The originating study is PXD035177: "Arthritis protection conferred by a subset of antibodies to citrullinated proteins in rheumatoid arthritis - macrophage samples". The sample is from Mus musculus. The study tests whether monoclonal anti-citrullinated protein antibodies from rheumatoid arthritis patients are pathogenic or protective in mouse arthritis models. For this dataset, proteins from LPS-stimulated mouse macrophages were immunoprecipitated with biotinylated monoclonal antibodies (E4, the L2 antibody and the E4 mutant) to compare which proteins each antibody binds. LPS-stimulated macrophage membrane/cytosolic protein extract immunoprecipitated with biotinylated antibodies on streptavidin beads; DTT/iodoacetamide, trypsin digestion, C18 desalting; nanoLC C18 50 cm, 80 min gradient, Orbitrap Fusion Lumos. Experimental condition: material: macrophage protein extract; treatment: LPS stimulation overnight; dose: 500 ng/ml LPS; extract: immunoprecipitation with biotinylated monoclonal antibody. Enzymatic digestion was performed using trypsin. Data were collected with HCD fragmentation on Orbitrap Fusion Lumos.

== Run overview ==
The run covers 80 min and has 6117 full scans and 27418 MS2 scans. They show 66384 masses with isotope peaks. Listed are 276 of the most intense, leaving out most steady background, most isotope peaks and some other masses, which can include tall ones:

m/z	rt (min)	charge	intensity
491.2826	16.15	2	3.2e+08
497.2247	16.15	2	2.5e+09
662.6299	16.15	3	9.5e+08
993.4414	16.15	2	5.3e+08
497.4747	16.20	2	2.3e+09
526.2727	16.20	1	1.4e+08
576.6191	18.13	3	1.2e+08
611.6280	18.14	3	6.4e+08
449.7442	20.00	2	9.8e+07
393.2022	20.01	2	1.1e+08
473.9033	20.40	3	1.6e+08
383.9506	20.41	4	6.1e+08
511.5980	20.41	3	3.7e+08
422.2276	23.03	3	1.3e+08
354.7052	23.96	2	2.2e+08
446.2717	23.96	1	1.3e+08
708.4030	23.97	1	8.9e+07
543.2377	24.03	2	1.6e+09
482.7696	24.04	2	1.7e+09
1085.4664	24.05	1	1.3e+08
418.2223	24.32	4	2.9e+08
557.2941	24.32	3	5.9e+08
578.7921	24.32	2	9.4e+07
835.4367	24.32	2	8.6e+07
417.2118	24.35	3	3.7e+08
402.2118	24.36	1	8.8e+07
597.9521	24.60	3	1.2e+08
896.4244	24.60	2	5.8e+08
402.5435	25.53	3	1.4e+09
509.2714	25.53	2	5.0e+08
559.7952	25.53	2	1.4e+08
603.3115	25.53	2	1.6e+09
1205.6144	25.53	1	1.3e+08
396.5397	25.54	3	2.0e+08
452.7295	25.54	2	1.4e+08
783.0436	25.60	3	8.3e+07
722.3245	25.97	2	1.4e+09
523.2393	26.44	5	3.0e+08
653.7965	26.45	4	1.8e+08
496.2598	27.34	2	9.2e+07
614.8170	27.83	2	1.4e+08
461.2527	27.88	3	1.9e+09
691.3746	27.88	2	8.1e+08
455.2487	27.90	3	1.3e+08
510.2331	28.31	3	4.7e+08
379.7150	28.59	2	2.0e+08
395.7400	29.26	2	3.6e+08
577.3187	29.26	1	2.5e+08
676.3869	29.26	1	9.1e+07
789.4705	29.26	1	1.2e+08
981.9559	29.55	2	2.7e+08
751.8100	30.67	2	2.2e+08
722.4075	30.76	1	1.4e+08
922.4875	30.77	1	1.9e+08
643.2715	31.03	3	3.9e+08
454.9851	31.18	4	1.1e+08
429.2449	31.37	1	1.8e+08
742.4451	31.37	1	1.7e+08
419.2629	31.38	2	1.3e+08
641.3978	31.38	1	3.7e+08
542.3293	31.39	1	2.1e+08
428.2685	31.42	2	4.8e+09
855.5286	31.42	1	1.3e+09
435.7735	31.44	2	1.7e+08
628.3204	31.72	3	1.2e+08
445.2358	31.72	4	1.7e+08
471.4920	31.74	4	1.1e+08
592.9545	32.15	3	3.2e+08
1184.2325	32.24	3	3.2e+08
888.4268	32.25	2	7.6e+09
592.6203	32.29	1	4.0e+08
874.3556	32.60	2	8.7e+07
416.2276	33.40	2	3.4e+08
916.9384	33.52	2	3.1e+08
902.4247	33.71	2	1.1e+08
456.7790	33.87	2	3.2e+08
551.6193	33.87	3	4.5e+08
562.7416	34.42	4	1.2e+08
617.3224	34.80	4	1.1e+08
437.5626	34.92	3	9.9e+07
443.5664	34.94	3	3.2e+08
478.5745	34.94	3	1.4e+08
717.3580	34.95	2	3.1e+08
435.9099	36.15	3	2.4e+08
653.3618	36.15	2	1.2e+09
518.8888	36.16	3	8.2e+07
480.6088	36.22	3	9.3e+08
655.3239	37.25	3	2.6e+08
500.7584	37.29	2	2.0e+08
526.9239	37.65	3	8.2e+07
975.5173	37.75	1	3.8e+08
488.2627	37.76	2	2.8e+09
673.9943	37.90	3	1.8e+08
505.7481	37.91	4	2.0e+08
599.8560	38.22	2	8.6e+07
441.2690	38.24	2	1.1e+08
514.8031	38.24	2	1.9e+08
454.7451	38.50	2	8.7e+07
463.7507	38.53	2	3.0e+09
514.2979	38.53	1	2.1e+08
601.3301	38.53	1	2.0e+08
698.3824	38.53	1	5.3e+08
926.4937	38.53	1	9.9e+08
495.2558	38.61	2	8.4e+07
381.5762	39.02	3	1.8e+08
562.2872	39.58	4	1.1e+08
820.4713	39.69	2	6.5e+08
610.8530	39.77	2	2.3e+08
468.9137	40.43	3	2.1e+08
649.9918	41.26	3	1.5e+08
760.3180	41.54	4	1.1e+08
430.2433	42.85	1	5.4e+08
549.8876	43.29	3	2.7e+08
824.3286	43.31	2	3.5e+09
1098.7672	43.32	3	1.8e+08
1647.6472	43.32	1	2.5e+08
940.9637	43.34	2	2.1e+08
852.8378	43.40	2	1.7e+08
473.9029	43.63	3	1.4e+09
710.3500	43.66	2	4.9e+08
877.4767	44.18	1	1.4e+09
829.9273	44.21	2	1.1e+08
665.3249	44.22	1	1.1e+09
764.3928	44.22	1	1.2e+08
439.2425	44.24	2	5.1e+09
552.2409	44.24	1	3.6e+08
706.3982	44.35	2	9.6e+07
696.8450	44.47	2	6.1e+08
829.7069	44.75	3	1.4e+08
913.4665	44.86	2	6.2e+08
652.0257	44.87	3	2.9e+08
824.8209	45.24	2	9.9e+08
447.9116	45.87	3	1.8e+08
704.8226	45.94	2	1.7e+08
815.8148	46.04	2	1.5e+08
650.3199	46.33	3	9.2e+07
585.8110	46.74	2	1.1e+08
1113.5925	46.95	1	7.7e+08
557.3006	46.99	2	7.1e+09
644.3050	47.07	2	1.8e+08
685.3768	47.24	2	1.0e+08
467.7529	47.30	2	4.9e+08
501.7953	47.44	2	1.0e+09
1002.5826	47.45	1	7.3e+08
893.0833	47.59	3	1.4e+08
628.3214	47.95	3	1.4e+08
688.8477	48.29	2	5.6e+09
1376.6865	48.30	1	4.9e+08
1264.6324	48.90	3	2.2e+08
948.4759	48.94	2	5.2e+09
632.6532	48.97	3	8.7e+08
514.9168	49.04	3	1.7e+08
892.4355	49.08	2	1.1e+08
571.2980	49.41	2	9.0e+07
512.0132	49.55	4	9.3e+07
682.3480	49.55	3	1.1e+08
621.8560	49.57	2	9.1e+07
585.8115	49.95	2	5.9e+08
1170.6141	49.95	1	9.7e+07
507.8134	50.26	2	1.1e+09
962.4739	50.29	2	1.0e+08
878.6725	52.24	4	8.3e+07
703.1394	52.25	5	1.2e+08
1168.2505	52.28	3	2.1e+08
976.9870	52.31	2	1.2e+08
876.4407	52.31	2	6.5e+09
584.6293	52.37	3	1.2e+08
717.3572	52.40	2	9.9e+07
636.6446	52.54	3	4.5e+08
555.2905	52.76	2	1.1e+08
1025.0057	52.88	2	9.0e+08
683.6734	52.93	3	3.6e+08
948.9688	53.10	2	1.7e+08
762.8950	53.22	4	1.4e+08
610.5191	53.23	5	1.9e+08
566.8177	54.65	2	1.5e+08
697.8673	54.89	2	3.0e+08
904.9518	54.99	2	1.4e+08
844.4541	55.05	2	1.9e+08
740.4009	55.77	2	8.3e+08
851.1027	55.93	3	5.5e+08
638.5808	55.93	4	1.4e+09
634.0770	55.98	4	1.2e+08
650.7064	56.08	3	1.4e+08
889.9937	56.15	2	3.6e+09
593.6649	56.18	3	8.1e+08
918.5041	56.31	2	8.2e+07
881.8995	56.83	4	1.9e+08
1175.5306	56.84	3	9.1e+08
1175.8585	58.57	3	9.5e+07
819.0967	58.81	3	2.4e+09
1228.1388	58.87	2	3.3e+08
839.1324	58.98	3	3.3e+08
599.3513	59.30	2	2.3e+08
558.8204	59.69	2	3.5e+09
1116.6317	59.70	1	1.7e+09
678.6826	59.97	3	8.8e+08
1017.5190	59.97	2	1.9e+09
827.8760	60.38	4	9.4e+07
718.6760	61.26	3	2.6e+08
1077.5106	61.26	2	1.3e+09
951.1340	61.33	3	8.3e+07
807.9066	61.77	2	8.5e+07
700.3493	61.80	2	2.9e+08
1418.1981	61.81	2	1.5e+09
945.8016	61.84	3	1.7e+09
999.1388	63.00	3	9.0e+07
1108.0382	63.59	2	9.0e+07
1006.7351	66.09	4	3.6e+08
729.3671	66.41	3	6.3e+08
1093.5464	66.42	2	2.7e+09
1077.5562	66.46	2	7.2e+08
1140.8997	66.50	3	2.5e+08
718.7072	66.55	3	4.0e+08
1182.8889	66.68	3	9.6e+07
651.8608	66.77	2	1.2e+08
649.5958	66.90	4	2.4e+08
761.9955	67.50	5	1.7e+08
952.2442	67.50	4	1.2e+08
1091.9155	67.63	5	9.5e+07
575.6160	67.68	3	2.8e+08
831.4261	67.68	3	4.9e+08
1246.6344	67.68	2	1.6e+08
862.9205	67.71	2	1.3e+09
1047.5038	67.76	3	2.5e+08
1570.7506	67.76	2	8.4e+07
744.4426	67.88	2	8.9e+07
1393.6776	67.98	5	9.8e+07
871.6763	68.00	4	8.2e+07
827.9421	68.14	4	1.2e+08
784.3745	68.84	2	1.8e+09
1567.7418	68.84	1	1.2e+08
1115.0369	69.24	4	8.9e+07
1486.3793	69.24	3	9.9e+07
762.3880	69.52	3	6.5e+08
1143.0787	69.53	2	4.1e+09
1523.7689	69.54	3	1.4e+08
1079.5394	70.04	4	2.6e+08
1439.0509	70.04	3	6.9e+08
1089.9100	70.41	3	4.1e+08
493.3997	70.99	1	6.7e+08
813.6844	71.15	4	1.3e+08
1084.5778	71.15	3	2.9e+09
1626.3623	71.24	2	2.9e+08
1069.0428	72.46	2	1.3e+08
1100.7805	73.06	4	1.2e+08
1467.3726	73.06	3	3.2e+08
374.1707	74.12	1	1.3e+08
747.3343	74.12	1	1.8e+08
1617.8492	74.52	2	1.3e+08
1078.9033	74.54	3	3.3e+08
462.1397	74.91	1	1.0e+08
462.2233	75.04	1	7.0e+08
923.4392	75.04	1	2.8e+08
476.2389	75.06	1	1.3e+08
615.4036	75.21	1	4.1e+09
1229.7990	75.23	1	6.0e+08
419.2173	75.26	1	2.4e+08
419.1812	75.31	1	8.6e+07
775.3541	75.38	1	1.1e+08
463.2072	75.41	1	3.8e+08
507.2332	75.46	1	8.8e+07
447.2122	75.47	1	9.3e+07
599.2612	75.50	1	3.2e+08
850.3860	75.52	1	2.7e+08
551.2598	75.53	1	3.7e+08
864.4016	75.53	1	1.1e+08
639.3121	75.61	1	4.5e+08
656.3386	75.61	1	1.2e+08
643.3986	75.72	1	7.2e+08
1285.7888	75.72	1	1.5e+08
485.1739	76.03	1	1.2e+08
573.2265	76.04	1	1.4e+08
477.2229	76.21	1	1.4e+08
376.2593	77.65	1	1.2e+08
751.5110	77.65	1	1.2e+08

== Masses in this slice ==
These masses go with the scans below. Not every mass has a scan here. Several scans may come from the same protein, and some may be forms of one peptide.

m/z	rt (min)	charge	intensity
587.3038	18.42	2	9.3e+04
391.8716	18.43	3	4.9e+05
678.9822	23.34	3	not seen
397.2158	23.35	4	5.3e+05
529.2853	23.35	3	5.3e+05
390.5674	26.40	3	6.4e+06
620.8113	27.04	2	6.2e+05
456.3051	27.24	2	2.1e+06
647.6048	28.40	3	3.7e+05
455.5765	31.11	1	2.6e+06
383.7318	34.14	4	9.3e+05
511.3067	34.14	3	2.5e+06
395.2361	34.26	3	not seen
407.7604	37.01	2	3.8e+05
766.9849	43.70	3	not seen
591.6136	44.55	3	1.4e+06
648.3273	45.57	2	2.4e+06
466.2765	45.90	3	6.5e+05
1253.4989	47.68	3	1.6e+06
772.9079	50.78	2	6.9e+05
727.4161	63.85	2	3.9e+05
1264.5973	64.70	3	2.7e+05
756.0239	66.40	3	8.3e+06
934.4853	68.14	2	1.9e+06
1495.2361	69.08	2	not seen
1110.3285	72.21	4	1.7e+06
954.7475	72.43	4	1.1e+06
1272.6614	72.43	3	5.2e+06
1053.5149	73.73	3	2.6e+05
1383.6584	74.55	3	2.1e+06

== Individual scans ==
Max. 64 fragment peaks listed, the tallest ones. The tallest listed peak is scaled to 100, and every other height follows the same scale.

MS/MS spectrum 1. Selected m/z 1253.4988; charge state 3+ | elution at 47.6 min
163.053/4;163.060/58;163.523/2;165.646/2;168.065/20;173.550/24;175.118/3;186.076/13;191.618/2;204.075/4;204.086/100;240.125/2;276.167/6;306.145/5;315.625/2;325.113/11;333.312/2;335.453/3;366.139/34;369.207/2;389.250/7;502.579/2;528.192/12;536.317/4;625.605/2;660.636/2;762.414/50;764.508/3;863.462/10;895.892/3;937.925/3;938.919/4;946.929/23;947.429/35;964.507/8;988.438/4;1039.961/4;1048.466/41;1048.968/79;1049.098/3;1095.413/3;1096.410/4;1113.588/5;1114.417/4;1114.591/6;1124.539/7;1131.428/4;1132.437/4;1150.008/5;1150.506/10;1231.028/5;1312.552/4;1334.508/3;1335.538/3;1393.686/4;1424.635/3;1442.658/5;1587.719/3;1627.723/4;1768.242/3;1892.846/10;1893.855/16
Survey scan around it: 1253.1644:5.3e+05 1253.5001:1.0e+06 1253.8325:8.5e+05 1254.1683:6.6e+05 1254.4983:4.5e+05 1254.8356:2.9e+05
Potential peptides:
1. TGFYGEN(+1864.63)C(+57.02)TTPEFLTR with an M+1 precursor | 0.90
From: Prostaglandin G/H synthase 2 (Ptgs2, Q05769)
Peak assignments:
- 168.07: HexNAc-2H2O oxonium
- 175.12: y1
- 186.08: HexNAc-H2O oxonium
- 204.09: HexNAc oxonium
- 276.17: y2
- 306.15: b3
- 366.14: HexHexNAc oxonium
- 389.25: y3
- 528.19: Hex2HexNAc oxonium
- 536.32: y4
- 762.41: y6
- 863.46: y7
- 946.93: Y0 2+
- 947.43: Y0 2+ iso1
- 964.51: y8
- 1048.47: Y1 2+
- 1048.97: Y1 2+ iso1
- 1114.42: b10-NH3
- 1124.54: y9
- 1131.43: b10
- 1132.44: b10 iso1
- 1150.01: Y2 2+
- 1150.51: Y2 2+ iso1
- 1231.03: Y3 2+
- 1424.64: y12
- 1587.72: y13
- 1892.85: Y0
- 1893.86: Y0 iso1

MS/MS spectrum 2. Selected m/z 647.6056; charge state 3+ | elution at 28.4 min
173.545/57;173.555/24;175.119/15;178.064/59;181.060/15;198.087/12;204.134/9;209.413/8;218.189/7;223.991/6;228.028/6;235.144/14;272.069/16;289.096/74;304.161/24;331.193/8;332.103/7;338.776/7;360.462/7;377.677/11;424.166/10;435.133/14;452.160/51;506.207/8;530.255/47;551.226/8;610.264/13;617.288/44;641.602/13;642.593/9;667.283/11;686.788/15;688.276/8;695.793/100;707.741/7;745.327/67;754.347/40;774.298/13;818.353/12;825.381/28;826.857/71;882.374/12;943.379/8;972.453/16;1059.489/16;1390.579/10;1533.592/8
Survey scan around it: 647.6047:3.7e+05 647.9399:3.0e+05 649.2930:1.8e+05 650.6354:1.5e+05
Potential peptides:
1. C(+57.02)QYVGNC(+57.02)SFAHSPEER | 0.99
From: C3H1-type domain-containing protein (Zc3h7a, Q3UBH9)
Peak assignments:
- 175.12: y1
- 272.07: b2-NH3
- 289.10: b2
- 304.16: y2
- 332.10: internal GNC(+57.02)
- 377.68: y6 2+
- 424.17: a3
- 435.13: b3-NH3
- 452.16: b3
- 530.26: y4
- 551.23: b4
- 610.26: y10 2+
- 617.29: y5
- 641.60: precursor-H2O 3+
- 667.28: y11 2+
- 686.79: y12-H2O 2+
- 695.79: y12 2+
- 745.33: y13 2+
- 754.35: y6
- 818.35: y14-NH3 2+
- 825.38: y7
- 826.86: y14 2+
- 882.37: y15-NH3 2+
- 972.45: y8
- 1059.49: y9
- 1390.58: y12

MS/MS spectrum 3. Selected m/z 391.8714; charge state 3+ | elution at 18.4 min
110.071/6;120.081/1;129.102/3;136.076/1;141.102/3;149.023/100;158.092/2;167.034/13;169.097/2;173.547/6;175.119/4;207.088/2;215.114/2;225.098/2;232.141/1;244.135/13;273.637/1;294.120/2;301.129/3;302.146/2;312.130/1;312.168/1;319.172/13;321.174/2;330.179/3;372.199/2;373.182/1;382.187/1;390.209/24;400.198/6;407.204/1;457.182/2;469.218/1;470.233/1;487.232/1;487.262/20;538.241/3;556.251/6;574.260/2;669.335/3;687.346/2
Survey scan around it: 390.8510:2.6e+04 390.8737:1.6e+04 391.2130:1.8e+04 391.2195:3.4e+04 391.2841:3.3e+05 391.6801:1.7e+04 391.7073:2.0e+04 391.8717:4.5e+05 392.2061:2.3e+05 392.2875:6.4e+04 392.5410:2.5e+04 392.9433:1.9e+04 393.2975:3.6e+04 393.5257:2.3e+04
Potential peptides:
1. VYHSSLPASGR | 0.99
From: Tapasin (Tapbp, Q9R233)
Peak assignments:
- 110.07: Imm-H
- 136.08: Imm-Y
- 141.10: internal PA-CO
- 158.09: y1-NH3
- 169.10: internal PA
- 175.12: y1
- 207.09: internal HS-H2O
- 215.11: y2-NH3
- 225.10: internal HS
- 232.14: y2
- 244.14: y5 2+
- 294.12: internal HSS-H2O
- 301.13: internal YH
- 302.15: y3-NH3
- 312.13: internal HSS
- 319.17: y3
- 372.20: a3
- 373.18: y4-NH3
- 382.19: b3-H2O
- 390.21: y4
- 400.20: b3
- 469.22: b4-H2O
- 470.23: y5-NH3
- 487.23: b4
- 487.26: y5
- 556.25: b5-H2O
- 574.26: b5
- 669.34: b6-H2O
- 687.35: b6

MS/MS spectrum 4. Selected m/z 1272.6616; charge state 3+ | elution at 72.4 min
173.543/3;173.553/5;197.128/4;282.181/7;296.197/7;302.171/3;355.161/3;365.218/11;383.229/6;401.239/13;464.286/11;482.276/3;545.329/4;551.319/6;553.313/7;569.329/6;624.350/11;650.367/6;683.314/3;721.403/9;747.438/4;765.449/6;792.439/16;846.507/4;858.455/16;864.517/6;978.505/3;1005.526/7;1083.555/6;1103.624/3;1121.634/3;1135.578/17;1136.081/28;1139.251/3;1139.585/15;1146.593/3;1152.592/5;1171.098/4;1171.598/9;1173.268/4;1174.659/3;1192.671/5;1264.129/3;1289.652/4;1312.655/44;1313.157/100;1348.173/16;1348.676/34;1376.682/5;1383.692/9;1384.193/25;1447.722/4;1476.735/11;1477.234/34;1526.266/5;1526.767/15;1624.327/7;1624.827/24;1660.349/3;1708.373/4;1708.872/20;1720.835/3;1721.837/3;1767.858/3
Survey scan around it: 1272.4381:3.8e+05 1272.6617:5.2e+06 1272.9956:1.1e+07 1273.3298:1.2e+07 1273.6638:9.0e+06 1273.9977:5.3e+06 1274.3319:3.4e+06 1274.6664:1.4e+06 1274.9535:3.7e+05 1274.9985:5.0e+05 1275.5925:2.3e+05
Potential peptides:
1. VSLTPAPVVWAAPGEAPPELLC(+57.02)LASHFFPSEGLEVK | 0.99
From: a variant or close relative of Tapasin (Tapbp, Q9R233)
Peak assignments:
- 282.18: b3-H2O
- 296.20: internal PVV
- 302.17: internal SLT
- 355.16: internal APGE
- 365.22: internal PAPV
- 383.23: b4-H2O
- 401.24: b4
- 464.29: internal PAPVV
- 482.28: internal PVVW
- 545.33: y5
- 551.32: b6-H2O
- 553.31: internal PVVWA
- 569.33: b6
- 624.35: internal PVVWAA
- 650.37: internal PAPVVW
- 747.44: b8-H2O
- 765.45: b8
- 846.51: b9-H2O
- 858.46: y8
- 864.52: b9
- 1005.53: y9
- 1103.62: b11-H2O
- 1121.63: b11
- 1135.58: y20 2+
- 1136.08: y20 2+ iso1
- 1152.59: y10
- 1171.10: y21 2+
- 1171.60: y21 2+ iso1
- 1174.66: b12-H2O
- 1192.67: b12
- 1264.13: y23 2+
- 1289.65: y11
- 1312.66: y24 2+
- 1313.16: y24 2+ iso1
- 1348.17: y25 2+
- 1348.68: y25 2+ iso1
- 1376.68: y12
- 1383.69: y26 2+
- 1384.19: y26 2+ iso1
- 1447.72: y13
- 1476.74: y27 2+
- 1477.23: y27 2+ iso1
- 1526.27: y28 2+
- 1526.77: y28 2+ iso1
- 1624.33: y30 2+
- 1624.83: y30 2+ iso1
- 1708.37: y32 2+
- 1720.84: y15
- 1721.84: y15 iso1

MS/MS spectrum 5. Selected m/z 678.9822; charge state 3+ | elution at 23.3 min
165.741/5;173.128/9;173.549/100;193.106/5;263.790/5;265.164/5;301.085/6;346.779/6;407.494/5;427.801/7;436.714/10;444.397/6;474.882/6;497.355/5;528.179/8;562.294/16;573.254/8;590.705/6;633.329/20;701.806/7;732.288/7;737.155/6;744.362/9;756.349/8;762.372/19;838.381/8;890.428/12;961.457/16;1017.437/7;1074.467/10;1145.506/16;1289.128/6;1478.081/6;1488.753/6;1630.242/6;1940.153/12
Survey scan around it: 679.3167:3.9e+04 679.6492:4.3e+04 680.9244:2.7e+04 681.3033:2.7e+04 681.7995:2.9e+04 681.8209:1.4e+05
Potential peptides:
1. TEDRELSADGAQEATGTQR | 0.90
From: Ubiquitin carboxyl-terminal hydrolase 8 (Usp8, Q80U87)
Peak assignments:
- 436.71: y8-H2O 2+
- 562.29: y5
- 573.25: b11 2+
- 633.33: y6
- 701.81: b13 2+
- 762.37: y7
- 890.43: y8
- 961.46: y9
- 1017.44: b9
- 1074.47: b10
- 1145.51: b11

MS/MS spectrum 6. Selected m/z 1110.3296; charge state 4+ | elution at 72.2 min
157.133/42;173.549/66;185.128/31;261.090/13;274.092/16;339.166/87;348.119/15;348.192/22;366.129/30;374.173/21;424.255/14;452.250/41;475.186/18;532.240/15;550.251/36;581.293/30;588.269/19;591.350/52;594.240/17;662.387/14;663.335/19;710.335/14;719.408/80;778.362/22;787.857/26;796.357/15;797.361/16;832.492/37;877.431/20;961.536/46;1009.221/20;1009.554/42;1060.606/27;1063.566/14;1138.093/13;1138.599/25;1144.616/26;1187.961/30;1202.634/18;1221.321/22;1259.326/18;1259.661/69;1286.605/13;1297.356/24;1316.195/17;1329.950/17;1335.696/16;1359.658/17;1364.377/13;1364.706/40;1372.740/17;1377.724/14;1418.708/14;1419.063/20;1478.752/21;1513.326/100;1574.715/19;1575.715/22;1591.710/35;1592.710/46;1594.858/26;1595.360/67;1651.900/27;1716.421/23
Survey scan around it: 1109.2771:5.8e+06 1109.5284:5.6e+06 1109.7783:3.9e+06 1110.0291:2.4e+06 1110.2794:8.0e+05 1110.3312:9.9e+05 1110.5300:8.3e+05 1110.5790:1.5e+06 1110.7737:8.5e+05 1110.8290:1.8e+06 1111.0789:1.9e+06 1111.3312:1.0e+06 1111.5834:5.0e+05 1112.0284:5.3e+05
Potential peptides:
1. ALYSDIDVMELYPALLVEKPRPDAIFGETMVELGAPFSLK | 0.90
From: Prostaglandin G/H synthase 2 (Ptgs2, Q05769)
Peak assignments:
- 157.13: a2
- 185.13: b2
- 261.09: internal ME
- 348.12: internal YSD-H2O
- 348.19: b3
- 366.13: internal YSD
- 374.17: internal MEL
- 475.19: internal DVME
- 532.24: b5-H2O
- 550.25: b5
- 591.35: y5
- 662.39: y6
- 663.34: b6
- 719.41: y7
- 778.36: b7
- 832.49: y8
- 877.43: b8
- 961.54: y9
- 1009.22: y28 3+
- 1009.55: y28 3+ iso1
- 1060.61: y10
- 1063.57: y29 3+
- 1138.09: y21 2+
- 1138.60: y21 2+ iso1
- 1187.96: y32 3+
- 1259.33: y34 3+
- 1259.66: y34 3+ iso1
- 1316.20: y24 2+
- 1364.38: y37 3+
- 1364.71: b37 3+
- 1372.74: y25 2+
- 1478.75: y14
- 1513.33: y28 2+
- 1594.86: y29 2+
- 1595.36: y29 2+ iso1

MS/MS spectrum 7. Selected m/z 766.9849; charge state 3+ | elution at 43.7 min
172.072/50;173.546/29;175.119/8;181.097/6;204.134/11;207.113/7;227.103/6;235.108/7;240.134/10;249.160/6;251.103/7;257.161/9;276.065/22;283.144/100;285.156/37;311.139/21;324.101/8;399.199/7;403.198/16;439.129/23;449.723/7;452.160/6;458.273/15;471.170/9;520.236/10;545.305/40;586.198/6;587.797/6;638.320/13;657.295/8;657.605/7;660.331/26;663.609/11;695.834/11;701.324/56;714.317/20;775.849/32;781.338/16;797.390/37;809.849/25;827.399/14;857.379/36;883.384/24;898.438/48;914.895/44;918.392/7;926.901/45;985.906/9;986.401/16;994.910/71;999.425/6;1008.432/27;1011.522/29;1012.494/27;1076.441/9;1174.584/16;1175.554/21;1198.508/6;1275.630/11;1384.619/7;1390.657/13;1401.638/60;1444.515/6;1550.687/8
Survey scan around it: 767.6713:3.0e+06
Potential peptides:
1. FYC(+57.02)DYC(+57.02)DTYLTHDSPSVR | 0.99
From: U1 small nuclear ribonucleoprotein C (Snrpc, Q62241)
Peak assignments:
- 175.12: y1
- 257.16: y2-NH3
- 276.07: internal C(+57.02)D
- 283.14: a2
- 311.14: b2
- 324.10: internal YC(+57.02)
- 399.20: y7 2+
- 439.13: internal YC(+57.02)D
- 449.72: y8 2+
- 458.27: y4
- 471.17: b3
- 545.31: y5
- 586.20: b4
- 587.80: y10 2+
- 638.32: y11 2+
- 660.33: y6
- 663.61: y16 3+
- 695.83: y12 2+
- 775.85: y13 2+
- 797.39: y7
- 857.38: y14 2+
- 898.44: y8
- 914.90: y15 2+
- 985.91: y16-H2O 2+
- 986.40: y16-NH3 2+
- 994.91: y16 2+
- 1011.52: y9
- 1076.44: y17 2+
- 1174.58: y10
- 1275.63: y11
- 1390.66: y12
- 1550.69: y13
Probable second peptide in the scan: GNLYSFGC(+57.02)PEYGQLGHNSDGK [z=3] - b2 172.07, y2 204.13, b3 285.16, y5 520.24, y6 657.30, y7 714.32, y8 827.40, y13 1401.64

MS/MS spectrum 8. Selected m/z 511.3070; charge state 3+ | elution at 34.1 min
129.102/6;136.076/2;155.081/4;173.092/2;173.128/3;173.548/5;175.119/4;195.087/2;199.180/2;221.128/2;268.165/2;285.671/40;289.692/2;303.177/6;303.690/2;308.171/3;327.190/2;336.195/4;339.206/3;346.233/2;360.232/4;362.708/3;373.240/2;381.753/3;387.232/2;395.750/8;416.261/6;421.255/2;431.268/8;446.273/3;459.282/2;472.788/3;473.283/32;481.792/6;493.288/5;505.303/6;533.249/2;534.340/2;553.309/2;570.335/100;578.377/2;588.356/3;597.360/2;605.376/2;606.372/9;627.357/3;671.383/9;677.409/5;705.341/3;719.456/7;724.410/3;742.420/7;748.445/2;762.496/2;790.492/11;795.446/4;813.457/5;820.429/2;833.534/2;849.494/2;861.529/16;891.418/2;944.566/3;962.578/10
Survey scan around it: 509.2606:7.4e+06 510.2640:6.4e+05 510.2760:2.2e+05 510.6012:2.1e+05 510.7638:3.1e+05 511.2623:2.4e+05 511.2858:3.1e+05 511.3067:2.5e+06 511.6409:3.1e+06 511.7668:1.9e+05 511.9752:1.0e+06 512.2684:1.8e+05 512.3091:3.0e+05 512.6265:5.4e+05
Potential peptides:
1. GKGHLLLAATPGLAGR | 0.99
From: Tapasin (Tapbp, Q9R233)
Peak assignments:
- 155.08: internal PG
- 173.09: internal AT
- 175.12: y1
- 195.09: internal GH
- 268.17: internal PGL
- 285.67: y6 2+
- 303.18: y3
- 303.69: b6 2+
- 308.17: internal GHL
- 327.19: y7-H2O 2+
- 336.20: y7 2+
- 360.23: b7 2+
- 362.71: y8-H2O 2+
- 395.75: b8 2+
- 416.26: y4
- 421.26: internal GHLL
- 431.27: b9 2+
- 472.79: b10-H2O 2+
- 473.28: y5
- 481.79: b10 2+
- 493.29: b5
- 505.30: precursor-H2O 3+
- 553.31: y6-NH3
- 570.34: y6
- 578.38: a6
- 588.36: b6-H2O
- 606.37: b6
- 671.38: y7
- 719.46: b7
- 724.41: y8-H2O
- 742.42: y8
- 762.50: a8
- 790.49: b8
- 795.45: y9-H2O
- 813.46: y9
- 833.53: a9
- 861.53: b9
- 944.57: b10-H2O
- 962.58: b10

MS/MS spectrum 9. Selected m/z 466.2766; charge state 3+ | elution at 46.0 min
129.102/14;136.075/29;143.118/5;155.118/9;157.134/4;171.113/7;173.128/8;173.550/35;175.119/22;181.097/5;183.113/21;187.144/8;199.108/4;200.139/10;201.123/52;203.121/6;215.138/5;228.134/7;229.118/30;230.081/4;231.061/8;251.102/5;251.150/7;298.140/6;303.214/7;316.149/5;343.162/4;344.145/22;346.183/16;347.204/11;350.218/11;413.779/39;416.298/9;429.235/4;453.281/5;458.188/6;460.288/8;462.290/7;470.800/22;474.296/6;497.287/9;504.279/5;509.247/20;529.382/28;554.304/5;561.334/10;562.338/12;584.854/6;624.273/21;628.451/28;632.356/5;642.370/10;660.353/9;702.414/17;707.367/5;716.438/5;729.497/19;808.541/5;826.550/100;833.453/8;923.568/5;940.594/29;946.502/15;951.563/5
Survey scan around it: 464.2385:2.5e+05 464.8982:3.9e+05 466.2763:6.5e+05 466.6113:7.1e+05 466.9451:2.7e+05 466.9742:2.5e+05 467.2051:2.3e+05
Potential peptides:
1. LDDINPTVLIKR | 0.99
From: Prostaglandin G/H synthase 2 (Ptgs2, Q05769)
Peak assignments:
- 171.11: internal PT-CO
- 175.12: y1
- 181.10: internal PT-H2O
- 199.11: internal PT
- 200.14: y3-NH3 2+
- 201.12: a2
- 228.13: internal IN
- 229.12: b2
- 231.06: internal DD
- 303.21: y2
- 316.15: a3
- 343.16: internal DIN
- 344.15: b3
- 413.78: y7 2+
- 416.30: y3
- 458.19: internal DDIN
- 462.29: y8-NH3 2+
- 470.80: y8 2+
- 529.38: y4
- 584.85: y10 2+
- 628.45: y5
- 642.37: y11 2+
- 729.50: y6
- 808.54: y7-H2O
- 826.55: y7
- 923.57: y8-NH3
- 940.59: y8

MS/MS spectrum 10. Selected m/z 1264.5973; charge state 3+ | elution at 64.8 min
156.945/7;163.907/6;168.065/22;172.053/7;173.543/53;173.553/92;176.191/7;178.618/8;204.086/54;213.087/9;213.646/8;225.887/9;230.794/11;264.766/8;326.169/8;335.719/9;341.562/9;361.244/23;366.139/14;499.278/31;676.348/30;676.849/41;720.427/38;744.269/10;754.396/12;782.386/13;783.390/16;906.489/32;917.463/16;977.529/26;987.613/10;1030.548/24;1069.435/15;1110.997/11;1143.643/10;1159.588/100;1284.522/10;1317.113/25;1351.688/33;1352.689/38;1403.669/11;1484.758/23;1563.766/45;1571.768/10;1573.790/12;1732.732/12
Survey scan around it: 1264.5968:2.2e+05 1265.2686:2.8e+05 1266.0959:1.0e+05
Potential peptides:
1. RGWVPASYLEPLDSPDEAEDPDPNYAGEPYVTIK with an M+1 precursor | 0.90
From: Neutrophil cytosol factor 1 (Ncf1, Q09014)
Peak assignments:
- 213.09: internal PD
- 326.17: internal PLD
- 361.24: y3
- 499.28: b4
- 676.35: y12 2+
- 676.85: b12-NH3 2+
- 720.43: y6
- 754.40: b7
- 782.39: y14 2+
- 906.49: y8
- 917.46: b8
- 977.53: y9
- 1030.55: b9
- 1159.59: b10
- 1351.69: y12
- 1352.69: b12-NH3
- 1484.76: b13
- 1563.77: y14
- 1571.77: b14

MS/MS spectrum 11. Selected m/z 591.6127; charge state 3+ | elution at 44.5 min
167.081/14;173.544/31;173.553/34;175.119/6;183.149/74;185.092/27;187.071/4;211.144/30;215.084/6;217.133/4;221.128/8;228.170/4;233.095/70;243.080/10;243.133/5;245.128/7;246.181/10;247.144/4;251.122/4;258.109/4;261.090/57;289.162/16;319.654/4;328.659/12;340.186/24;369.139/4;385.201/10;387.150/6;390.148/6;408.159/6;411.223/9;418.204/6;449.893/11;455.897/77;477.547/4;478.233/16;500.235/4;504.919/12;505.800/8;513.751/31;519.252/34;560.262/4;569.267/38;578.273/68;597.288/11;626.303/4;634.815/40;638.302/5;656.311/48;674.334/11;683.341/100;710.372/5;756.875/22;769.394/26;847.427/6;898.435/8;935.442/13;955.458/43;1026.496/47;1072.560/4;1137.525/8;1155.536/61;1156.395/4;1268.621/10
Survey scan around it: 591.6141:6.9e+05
Potential peptides:
1. EMFPIEAGEIHTENR | 0.99
From: Neutrophil cytosol factor 1 (Ncf1, Q09014)
Peak assignments:
- 175.12: y1
- 183.15: internal PI-CO
- 187.07: internal GE
- 211.14: internal PI
- 217.13: internal FP-CO
- 233.10: a2
- 243.08: b2-H2O
- 243.13: internal IE
- 245.13: internal FP
- 251.12: y4-H2O 2+
- 258.11: internal EAG
- 261.09: b2
- 289.16: y2
- 319.65: y5-H2O 2+
- 328.66: y5 2+
- 340.19: internal PIE
- 385.20: y6 2+
- 387.15: internal EAGE
- 390.15: b3-H2O
- 408.16: b3
- 411.22: internal PIEA
- 418.20: y3
- 455.90: y12 3+
- 478.23: y8 2+
- 504.92: y13 3+
- 513.75: y9 2+
- 519.25: y4
- 569.27: y10-H2O 2+
- 578.27: y10 2+
- 597.29: internal PIEAGE
- 626.30: y11-NH3 2+
- 634.82: y11 2+
- 638.30: y5-H2O
- 656.31: y5
- 674.33: y12-H2O 2+
- 683.34: y12 2+
- 756.88: y13 2+
- 769.39: y6
- 898.44: y7
- 955.46: y8
- 1026.50: y9
- 1137.53: y10-H2O
- 1155.54: y10
- 1268.62: y11

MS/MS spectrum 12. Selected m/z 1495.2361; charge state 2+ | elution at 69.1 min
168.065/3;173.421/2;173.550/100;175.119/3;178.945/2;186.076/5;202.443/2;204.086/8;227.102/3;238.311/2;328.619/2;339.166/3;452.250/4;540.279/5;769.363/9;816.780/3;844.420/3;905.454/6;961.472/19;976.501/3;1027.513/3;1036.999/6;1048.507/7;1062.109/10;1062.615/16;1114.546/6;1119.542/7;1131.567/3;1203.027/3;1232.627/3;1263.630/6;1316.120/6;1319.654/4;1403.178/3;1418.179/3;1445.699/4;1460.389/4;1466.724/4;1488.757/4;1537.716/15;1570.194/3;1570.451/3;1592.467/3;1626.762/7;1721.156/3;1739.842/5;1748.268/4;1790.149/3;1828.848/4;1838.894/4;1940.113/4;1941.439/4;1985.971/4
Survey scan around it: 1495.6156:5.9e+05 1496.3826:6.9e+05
Potential peptides:
1. TLSYPQTNVFVIC(+57.02)FSIASPPSYENVR | 0.90
From: Rho-related GTP-binding protein RhoG (Rhog, P84096)
Peak assignments:
- 175.12: y1
- 540.28: internal PQTNV
- 961.47: y8
- 1048.51: y9
- 1119.54: y10
- 1232.63: y11
- 1319.65: y12
- 1466.72: y13
- 1626.76: y14
- 1739.84: y15
- 1838.89: y16
- 1985.97: y17

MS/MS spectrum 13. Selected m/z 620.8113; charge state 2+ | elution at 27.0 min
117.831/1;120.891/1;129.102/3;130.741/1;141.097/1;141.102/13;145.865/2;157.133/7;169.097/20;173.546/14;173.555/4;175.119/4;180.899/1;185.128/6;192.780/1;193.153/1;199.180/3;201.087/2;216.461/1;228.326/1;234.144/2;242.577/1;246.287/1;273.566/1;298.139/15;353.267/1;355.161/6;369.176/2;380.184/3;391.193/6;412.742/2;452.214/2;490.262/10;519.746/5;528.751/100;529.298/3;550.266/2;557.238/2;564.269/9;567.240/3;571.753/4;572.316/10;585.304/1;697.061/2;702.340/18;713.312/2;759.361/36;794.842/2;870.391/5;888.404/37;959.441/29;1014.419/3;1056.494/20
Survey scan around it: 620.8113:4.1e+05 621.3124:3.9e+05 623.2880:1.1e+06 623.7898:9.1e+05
Potential peptides:
1. IAPAEGPDVSER | 0.99
From: Insulin-like growth factor 2 mRNA-binding protein 2 (Igf2bp2, Q5SF07)
Peak assignments:
- 141.10: internal AP-CO
- 157.13: a2
- 169.10: internal AP
- 175.12: y1
- 185.13: b2
- 201.09: internal AE
- 298.14: internal PAE
- 355.16: internal PAEG
- 369.18: internal APAE
- 380.18: y7 2+
- 391.19: y3
- 452.21: internal PAEGP
- 490.26: y4
- 519.75: y10-H2O 2+
- 528.75: y10 2+
- 564.27: y11 2+
- 567.24: internal PAEGPD
- 702.34: y6
- 759.36: y7
- 870.39: y8-H2O
- 888.40: y8
- 959.44: y9
- 1056.49: y10

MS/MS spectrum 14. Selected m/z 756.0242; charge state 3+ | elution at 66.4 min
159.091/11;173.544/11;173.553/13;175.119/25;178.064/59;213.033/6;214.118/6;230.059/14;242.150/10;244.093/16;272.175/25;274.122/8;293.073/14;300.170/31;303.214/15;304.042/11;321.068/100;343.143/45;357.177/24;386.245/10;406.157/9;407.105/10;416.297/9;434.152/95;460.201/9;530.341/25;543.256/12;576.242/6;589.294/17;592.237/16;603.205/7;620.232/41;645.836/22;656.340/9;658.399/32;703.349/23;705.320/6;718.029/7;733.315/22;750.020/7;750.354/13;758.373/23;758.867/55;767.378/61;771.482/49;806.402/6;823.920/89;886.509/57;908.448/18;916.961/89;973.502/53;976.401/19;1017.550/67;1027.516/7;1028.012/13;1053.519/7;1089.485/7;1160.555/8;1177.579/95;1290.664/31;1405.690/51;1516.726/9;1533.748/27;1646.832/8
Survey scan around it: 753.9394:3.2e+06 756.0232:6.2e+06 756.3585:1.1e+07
Potential peptides:
1. C(+57.02)C(+57.02)LWIQDLC(+57.02)MDLQNLKR | 0.99
From: Adenylosuccinate lyase (Adsl, P54822)
Peak assignments:
- 159.09: Imm-W
- 175.12: y1
- 242.15: internal IQ
- 244.09: internal QD
- 272.18: internal LW-CO
- 274.12: internal C(+57.02)L
- 293.07: a2
- 300.17: internal LW
- 303.21: y2
- 321.07: b2
- 357.18: internal IQD
- 386.25: y6 2+
- 406.16: a3
- 407.11: internal C(+57.02)MD
- 416.30: y3
- 434.15: b3
- 460.20: internal C(+57.02)LW
- 530.34: y4
- 543.26: internal WIQD
- 589.29: y9 2+
- 592.24: a4
- 620.23: b4
- 645.84: y10 2+
- 658.40: y5
- 703.35: y11 2+
- 705.32: a5
- 733.32: b5
- 750.02: precursor-H2O 3+
- 750.35: precursor-NH3 3+
- 758.37: y12-H2O 2+
- 758.87: y12-NH3 2+
- 767.38: y12 2+
- 771.48: y6
- 823.92: y13 2+
- 886.51: y7
- 908.45: y14-NH3 2+
- 916.96: y14 2+
- 973.50: y15 2+
- 976.40: b7
- 1017.55: y8
- 1053.52: y16 2+
- 1089.49: b8
- 1160.56: y9-NH3
- 1177.58: y9
- 1290.66: y10
- 1405.69: y11
- 1516.73: y12-NH3
- 1533.75: y12
- 1646.83: y13

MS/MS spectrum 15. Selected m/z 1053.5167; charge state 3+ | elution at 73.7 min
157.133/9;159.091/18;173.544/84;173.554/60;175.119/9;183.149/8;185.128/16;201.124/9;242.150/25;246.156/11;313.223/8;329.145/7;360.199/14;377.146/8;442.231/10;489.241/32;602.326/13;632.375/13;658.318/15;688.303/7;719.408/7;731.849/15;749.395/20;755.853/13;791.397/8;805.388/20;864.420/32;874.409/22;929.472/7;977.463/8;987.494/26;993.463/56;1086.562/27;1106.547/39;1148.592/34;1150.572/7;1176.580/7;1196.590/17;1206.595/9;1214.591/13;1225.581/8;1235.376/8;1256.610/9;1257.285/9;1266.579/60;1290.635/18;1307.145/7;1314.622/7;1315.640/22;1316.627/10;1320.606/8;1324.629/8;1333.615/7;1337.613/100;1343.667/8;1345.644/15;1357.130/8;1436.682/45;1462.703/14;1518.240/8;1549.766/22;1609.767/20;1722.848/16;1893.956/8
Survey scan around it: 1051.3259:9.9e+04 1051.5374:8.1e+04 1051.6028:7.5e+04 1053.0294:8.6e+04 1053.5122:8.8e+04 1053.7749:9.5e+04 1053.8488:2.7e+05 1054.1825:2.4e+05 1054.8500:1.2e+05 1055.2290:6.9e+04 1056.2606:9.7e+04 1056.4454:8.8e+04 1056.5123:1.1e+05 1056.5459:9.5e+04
Potential peptides:
1. LREC(+57.02)ESVLVNDFFLVAC(+57.02)LEDFIENAR | 0.99
From: Eukaryotic translation initiation factor 3 subunit E (Eif3e, P60229)
Peak assignments:
- 175.12: y1
- 246.16: y2
- 329.15: internal VND
- 360.20: y3
- 377.15: internal NDF
- 442.23: internal LVND
- 489.24: y4
- 602.33: y5
- 658.32: b11 2+
- 688.30: b5
- 731.85: b12 2+
- 749.40: y6
- 805.39: b13 2+
- 864.42: y7
- 874.41: b7
- 987.49: b8
- 993.46: y8
- 1086.56: b9
- 1106.55: y9
- 1266.58: y10
- 1315.64: b11
- 1337.61: y11
- 1436.68: y12
- 1462.70: b12
- 1549.77: y13
- 1609.77: b13
- 1722.85: b14

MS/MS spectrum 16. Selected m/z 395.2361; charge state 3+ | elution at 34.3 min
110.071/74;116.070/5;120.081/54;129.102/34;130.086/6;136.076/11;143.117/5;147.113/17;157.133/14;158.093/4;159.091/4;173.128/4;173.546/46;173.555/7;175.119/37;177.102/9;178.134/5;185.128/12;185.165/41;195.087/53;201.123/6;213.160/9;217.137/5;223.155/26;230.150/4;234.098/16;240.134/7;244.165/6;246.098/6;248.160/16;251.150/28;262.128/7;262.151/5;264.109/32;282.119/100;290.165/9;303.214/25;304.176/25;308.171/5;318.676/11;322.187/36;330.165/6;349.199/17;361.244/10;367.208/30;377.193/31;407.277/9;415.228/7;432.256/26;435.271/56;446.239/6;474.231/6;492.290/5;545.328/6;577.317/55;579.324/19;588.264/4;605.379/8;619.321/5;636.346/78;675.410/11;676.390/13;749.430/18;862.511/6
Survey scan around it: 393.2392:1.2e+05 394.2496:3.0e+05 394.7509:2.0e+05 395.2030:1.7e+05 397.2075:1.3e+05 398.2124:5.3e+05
Potential peptides:
1. HIALLGFEKR | 0.99
From: Neutrophil cytosol factor 1 (Ncf1, Q09014)
Peak assignments:
- 110.07: Imm-H
- 120.08: Imm-F
- 157.13: internal IA-CO
- 158.09: y1-NH3
- 175.12: y1
- 185.13: internal IA
- 223.16: a2
- 251.15: b2
- 290.17: y4 2+
- 303.21: y2
- 304.18: b3-H2O
- 318.68: y5 2+
- 322.19: b3
- 407.28: a4
- 415.23: y3-NH3
- 432.26: y3
- 435.27: b4
- 579.32: y4
- 605.38: b6
- 619.32: y5-NH3
- 636.35: y5
- 749.43: y6
- 862.51: y7

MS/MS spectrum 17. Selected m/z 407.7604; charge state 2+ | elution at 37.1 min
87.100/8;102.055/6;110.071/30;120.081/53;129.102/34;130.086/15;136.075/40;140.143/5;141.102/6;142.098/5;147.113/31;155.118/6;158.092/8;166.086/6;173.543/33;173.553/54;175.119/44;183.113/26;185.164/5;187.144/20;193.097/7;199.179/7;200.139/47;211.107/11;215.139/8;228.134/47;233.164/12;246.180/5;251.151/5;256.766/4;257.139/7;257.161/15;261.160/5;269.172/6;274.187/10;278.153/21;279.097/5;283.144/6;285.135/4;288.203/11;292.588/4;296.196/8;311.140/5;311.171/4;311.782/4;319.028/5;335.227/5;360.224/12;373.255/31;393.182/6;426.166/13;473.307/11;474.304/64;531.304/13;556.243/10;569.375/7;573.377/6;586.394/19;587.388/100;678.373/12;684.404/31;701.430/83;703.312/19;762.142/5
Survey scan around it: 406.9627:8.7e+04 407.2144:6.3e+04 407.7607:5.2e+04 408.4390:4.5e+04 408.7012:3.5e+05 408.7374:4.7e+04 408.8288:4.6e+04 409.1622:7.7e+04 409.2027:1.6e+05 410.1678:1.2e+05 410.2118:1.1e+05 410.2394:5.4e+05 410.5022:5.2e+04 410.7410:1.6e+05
Potential peptides:
1. INLTVVR | 0.99
From: C3H1-type domain-containing protein (Zc3h7a, Q3UBH9)
Peak assignments:
- 158.09: y1-NH3
- 175.12: y1
- 187.14: internal LT-CO
- 200.14: a2
- 211.11: b2-NH3
- 215.14: internal LT
- 228.13: b2
- 257.16: y2-NH3
- 274.19: y2
- 373.26: y3
- 474.30: y4
- 569.38: y5-H2O
- 587.39: y5
- 684.40: y6-NH3
- 701.43: y6

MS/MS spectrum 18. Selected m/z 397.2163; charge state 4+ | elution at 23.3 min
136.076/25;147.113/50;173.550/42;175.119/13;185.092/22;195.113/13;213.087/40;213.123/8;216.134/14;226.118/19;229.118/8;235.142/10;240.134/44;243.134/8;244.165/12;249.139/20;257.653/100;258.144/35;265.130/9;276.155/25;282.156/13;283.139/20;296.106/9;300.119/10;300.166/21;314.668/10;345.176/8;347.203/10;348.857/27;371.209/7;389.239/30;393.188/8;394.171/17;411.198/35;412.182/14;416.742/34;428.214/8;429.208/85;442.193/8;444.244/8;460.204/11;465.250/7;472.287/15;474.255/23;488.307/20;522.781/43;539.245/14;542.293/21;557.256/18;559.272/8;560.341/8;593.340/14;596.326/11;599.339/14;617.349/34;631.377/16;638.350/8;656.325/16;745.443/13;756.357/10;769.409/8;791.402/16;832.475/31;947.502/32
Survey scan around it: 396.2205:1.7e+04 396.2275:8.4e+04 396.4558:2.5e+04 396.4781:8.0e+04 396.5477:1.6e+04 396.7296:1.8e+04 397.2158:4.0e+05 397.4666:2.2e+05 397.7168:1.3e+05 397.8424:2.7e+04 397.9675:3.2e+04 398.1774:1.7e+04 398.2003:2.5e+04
Potential peptides:
1. GNKELPDSKEVLEK | 0.99
From: Prostaglandin G/H synthase 2 (Ptgs2, Q05769)
Peak assignments:
- 147.11: y1
- 185.09: internal PD-CO
- 213.09: internal PD
- 216.13: internal SK
- 229.12: internal EV
- 243.13: internal EL
- 258.14: y2-H2O
- 276.16: y2
- 282.16: b3-H2O
- 283.14: b3-NH3
- 300.12: internal PDS
- 300.17: b3
- 345.18: internal SKE
- 348.86: y9 3+
- 389.24: y3
- 411.20: b4-H2O
- 412.18: b4-NH3
- 416.74: y7 2+
- 428.21: internal PDSK
- 429.21: b4
- 444.24: internal SKEV
- 460.20: internal DSKE
- 465.25: y8-H2O 2+
- 474.26: y8 2+
- 488.31: y4
- 522.78: y9 2+
- 542.29: b5
- 557.26: internal PDSKE
- 599.34: y5-H2O
- 617.35: y5
- 656.33: internal PDSKEV
- 745.44: y6
- 832.48: y7
- 947.50: y8

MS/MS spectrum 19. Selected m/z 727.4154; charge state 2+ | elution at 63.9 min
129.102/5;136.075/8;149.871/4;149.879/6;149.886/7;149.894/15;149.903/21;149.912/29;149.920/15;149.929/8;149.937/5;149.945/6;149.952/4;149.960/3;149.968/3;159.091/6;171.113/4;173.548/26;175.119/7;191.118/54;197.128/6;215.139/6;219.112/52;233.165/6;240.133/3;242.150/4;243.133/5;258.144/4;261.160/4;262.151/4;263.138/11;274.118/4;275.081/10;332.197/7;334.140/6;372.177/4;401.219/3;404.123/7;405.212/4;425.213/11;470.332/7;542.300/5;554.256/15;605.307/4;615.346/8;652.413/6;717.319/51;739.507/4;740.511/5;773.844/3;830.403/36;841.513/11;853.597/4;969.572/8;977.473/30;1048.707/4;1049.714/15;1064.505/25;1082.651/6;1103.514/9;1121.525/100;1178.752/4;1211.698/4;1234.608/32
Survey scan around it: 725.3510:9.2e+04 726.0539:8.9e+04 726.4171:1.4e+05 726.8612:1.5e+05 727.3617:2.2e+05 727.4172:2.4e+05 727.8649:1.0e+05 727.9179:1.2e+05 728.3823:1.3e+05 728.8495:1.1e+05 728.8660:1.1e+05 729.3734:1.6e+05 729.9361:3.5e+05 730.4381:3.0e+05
Potential peptides:
1. ELELQILTEPIR | 0.85
From: Rho guanine nucleotide exchange factor 7 (Arhgef7, Q9ES28)
Peak assignments:
- 175.12: y1
- 215.14: a2
- 243.13: b2
- 372.18: b3
- 615.35: y5
- 841.51: y7
- 969.57: y8
- 1082.65: y9
- 1211.70: y10

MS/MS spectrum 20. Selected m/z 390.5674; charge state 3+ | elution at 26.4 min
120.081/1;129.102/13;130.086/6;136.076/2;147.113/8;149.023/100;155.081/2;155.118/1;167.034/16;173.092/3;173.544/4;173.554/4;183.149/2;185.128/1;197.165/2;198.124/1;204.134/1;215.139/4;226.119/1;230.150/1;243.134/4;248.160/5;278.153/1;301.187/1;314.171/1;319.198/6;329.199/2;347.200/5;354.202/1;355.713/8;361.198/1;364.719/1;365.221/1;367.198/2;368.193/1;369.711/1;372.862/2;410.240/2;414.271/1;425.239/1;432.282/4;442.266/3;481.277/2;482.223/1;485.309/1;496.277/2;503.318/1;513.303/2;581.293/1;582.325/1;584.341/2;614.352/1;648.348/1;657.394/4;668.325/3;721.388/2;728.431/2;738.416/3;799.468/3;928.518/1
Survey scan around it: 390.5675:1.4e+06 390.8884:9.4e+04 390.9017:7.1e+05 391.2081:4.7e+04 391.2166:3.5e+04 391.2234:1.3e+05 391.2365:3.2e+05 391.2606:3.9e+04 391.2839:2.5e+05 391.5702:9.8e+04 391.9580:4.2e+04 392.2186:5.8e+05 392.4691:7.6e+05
Potential peptides:
1. KLEAAAT(-18.01)ALATK | 0.90
From: Large ribosomal subunit protein uL4 (Rpl4, Q9D8E6)
Peak assignments:
- 129.10: y1-H2O
- 130.09: y1-NH3
- 147.11: y1
- 226.12: internal AAT(-18.01)
- 230.15: y2-H2O
- 248.16: y2
- 301.19: y3-H2O
- 314.17: internal LEA
- 319.20: y3
- 329.20: y7 2+
- 354.20: b3-NH3
- 355.71: y8-H2O 2+
- 361.20: b8-NH3 2+
- 364.72: y8 2+
- 369.71: b8 2+
- 414.27: y4-H2O
- 425.24: b4-NH3
- 432.28: y4
- 442.27: b4
- 485.31: y5-H2O
- 496.28: b5-NH3
- 503.32: y5
- 513.30: b5
- 584.34: b6
- 657.39: y7
- 721.39: b8-NH3
- 728.43: y8
- 738.42: b8
- 799.47: y9
- 928.52: y10

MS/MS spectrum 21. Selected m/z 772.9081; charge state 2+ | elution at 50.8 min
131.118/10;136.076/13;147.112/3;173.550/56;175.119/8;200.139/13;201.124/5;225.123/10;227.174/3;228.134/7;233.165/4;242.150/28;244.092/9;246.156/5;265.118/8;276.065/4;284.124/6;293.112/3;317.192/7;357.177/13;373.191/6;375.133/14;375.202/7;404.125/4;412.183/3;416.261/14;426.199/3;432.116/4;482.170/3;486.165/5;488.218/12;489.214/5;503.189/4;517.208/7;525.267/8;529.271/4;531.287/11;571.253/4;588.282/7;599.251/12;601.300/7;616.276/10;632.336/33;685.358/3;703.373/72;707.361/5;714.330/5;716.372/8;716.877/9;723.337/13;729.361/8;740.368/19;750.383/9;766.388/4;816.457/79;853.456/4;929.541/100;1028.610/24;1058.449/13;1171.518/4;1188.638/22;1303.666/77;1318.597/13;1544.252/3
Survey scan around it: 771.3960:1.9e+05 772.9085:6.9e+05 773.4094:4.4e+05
Potential peptides:
1. LQDC(+57.02)VLLATDVAAR | 0.99
From: ATP-dependent RNA helicase DDX24 (Ddx24, Q9ESV0)
Peak assignments:
- 175.12: y1
- 225.12: b2-NH3
- 227.17: internal LL
- 242.15: b2
- 244.09: internal QD
- 246.16: y2
- 276.07: internal DC(+57.02)
- 317.19: y3
- 357.18: b3
- 373.19: internal C(+57.02)VL
- 375.13: internal DC(+57.02)V
- 404.13: internal QDC(+57.02)
- 416.26: y4
- 488.22: internal DC(+57.02)VL
- 489.21: a4
- 503.19: internal QDC(+57.02)V
- 517.21: b4
- 531.29: y5
- 588.28: a5
- 599.25: b5-NH3
- 616.28: b5
- 632.34: y6
- 685.36: y7-H2O
- 703.37: y7
- 707.36: y13-H2O 2+
- 716.37: y13 2+
- 716.88: y13 2+ iso1
- 729.36: b6
- 816.46: y8
- 929.54: y9
- 1028.61: y10
- 1188.64: y11
- 1303.67: y12

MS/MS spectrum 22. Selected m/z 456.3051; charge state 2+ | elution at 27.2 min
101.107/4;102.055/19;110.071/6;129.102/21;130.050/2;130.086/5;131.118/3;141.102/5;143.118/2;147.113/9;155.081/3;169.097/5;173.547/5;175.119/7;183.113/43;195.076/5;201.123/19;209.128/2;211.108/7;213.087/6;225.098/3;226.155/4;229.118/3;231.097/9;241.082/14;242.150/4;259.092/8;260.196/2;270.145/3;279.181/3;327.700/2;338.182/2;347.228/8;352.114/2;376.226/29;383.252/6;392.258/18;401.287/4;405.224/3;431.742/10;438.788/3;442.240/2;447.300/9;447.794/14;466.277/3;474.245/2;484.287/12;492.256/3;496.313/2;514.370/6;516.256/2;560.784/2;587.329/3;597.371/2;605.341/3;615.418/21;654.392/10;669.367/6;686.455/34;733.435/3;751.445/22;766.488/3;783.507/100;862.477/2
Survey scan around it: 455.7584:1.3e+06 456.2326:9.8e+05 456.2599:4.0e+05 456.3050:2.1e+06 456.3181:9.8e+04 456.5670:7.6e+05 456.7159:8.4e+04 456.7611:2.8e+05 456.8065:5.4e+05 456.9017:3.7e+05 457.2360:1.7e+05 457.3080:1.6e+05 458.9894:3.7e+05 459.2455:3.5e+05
Potential peptides:
1. KPATLLLR | 0.99
From: Tapasin (Tapbp, Q9R233)
Peak assignments:
- 101.11: a1
- 141.10: internal PA-CO
- 169.10: internal PA
- 175.12: y1
- 209.13: b2-NH3
- 226.16: b2
- 270.15: internal PAT
- 279.18: b3-H2O
- 383.25: y7-H2O 2+
- 392.26: y7 2+
- 401.29: y3
- 447.30: precursor-H2O 2+
- 447.79: precursor-NH3 2+
- 496.31: internal PATLL
- 514.37: y4
- 615.42: y5
- 686.46: y6
- 766.49: y7-NH3
- 783.51: y7

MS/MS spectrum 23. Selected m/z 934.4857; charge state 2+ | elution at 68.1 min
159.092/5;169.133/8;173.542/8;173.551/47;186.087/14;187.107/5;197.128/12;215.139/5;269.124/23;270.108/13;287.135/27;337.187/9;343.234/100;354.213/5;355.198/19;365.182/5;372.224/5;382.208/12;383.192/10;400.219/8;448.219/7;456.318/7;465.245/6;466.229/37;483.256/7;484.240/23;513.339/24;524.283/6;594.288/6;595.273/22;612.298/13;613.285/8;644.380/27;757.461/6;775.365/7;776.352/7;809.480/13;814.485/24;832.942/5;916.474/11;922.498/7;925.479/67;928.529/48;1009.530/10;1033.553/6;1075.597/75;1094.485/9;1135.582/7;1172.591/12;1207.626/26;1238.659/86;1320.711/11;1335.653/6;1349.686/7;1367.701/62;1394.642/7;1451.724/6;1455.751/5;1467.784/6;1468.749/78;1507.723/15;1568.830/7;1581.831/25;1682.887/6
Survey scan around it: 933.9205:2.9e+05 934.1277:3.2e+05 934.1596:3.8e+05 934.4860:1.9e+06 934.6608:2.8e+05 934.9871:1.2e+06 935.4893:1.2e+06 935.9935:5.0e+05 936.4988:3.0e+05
Potential peptides:
1. QGTLTEYFNGLMGLPVK | 0.99
From: Neutrophil cytosol factor 1 (Ncf1, Q09014)
Peak assignments:
- 169.13: internal PV-CO
- 186.09: b2
- 197.13: internal PV
- 215.14: internal TL
- 269.12: b3-H2O
- 270.11: b3-NH3
- 287.14: b3
- 343.23: y3
- 372.22: a4
- 382.21: b4-H2O
- 383.19: b4-NH3
- 400.22: b4
- 456.32: y4
- 483.26: b5-H2O
- 484.24: b5-NH3
- 513.34: y5
- 612.30: b6-H2O
- 613.29: b6-NH3
- 644.38: y6
- 757.46: y7
- 775.37: b7-H2O
- 776.35: b7-NH3
- 814.49: y8
- 832.94: y15-H2O 2+
- 925.48: precursor-H2O 2+
- 928.53: y9
- 1075.60: y10
- 1094.49: b10-NH3
- 1238.66: y11
- 1349.69: y12-H2O
- 1367.70: y12
- 1394.64: b13-H2O
- 1451.72: y13-NH3
- 1468.75: y13
- 1507.72: b14-H2O
- 1581.83: y14
- 1682.89: y15

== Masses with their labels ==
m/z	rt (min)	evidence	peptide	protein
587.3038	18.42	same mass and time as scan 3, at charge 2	VYHSSLPASGR	Tapbp
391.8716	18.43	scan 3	VYHSSLPASGR	Tapbp
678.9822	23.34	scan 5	TEDRELSADGAQEATGTQR	Usp8
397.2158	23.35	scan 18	GNKELPDSKEVLEK	Ptgs2
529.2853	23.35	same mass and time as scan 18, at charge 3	GNKELPDSKEVLEK	Ptgs2
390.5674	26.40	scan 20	KLEAAAT(-18.01)ALATK	Rpl4
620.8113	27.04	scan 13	IAPAEGPDVSER	Igf2bp2
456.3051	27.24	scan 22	KPATLLLR	Tapbp
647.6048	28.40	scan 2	C(+57.02)QYVGNC(+57.02)SFAHSPEER	Zc3h7a
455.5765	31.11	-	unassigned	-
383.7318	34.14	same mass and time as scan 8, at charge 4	GKGHLLLAATPGLAGR	Tapbp
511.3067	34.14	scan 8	GKGHLLLAATPGLAGR	Tapbp
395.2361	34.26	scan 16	HIALLGFEKR	Ncf1
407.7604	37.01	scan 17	INLTVVR	Zc3h7a
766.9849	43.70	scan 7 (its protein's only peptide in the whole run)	FYC(+57.02)DYC(+57.02)DTYLTHDSPSVR	Snrpc (rests on one peptide)
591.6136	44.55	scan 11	EMFPIEAGEIHTENR	Ncf1
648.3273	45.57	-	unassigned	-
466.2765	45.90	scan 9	LDDINPTVLIKR	Ptgs2
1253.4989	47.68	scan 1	TGFYGEN(+1864.63)C(+57.02)TTPEFLTR with an M+1 precursor	Ptgs2
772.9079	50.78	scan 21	LQDC(+57.02)VLLATDVAAR	Ddx24
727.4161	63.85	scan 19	ELELQILTEPIR	Arhgef7
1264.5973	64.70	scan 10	RGWVPASYLEPLDSPDEAEDPDPNYAGEPYVTIK with an M+1 precursor	Ncf1
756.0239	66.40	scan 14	C(+57.02)C(+57.02)LWIQDLC(+57.02)MDLQNLKR	Adsl
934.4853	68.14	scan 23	QGTLTEYFNGLMGLPVK	Ncf1
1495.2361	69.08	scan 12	TLSYPQTNVFVIC(+57.02)FSIASPPSYENVR	Rhog
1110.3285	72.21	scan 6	ALYSDIDVMELYPALLVEKPRPDAIFGETMVELGAPFSLK	Ptgs2
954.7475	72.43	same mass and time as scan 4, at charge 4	VSLTPAPVVWAAPGEAPPELLC(+57.02)LASHFFPSEGLEVK	a variant or close relative of Tapbp
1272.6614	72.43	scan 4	VSLTPAPVVWAAPGEAPPELLC(+57.02)LASHFFPSEGLEVK	a variant or close relative of Tapbp
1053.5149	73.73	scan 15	LREC(+57.02)ESVLVNDFFLVAC(+57.02)LEDFIENAR	Eif3e
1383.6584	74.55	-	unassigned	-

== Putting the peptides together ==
- Scans 1, 6, 9 and 18: 4 peptides of Prostaglandin G/H synthase 2 (Ptgs2, Q05769). These scans cover residues 47-62, 153-166, 479-518 and 588-599 of its 604 residues.
- Scans 2 and 17: 2 peptides of C3H1-type domain-containing protein (Zc3h7a, Q3UBH9). These scans cover residues 552-558 and 783-798 of its 970 residues.
- Scans 3, 4, 8 and 22: 4 peptides of Tapasin (Tapbp, Q9R233) or of its close relatives.
- Scans 10, 11, 16 and 23: 4 peptides of Neutrophil cytosol factor 1 (Ncf1, Q09014). These scans cover residues 8-17, 56-70, 91-107 and 202-235 of its 390 residues.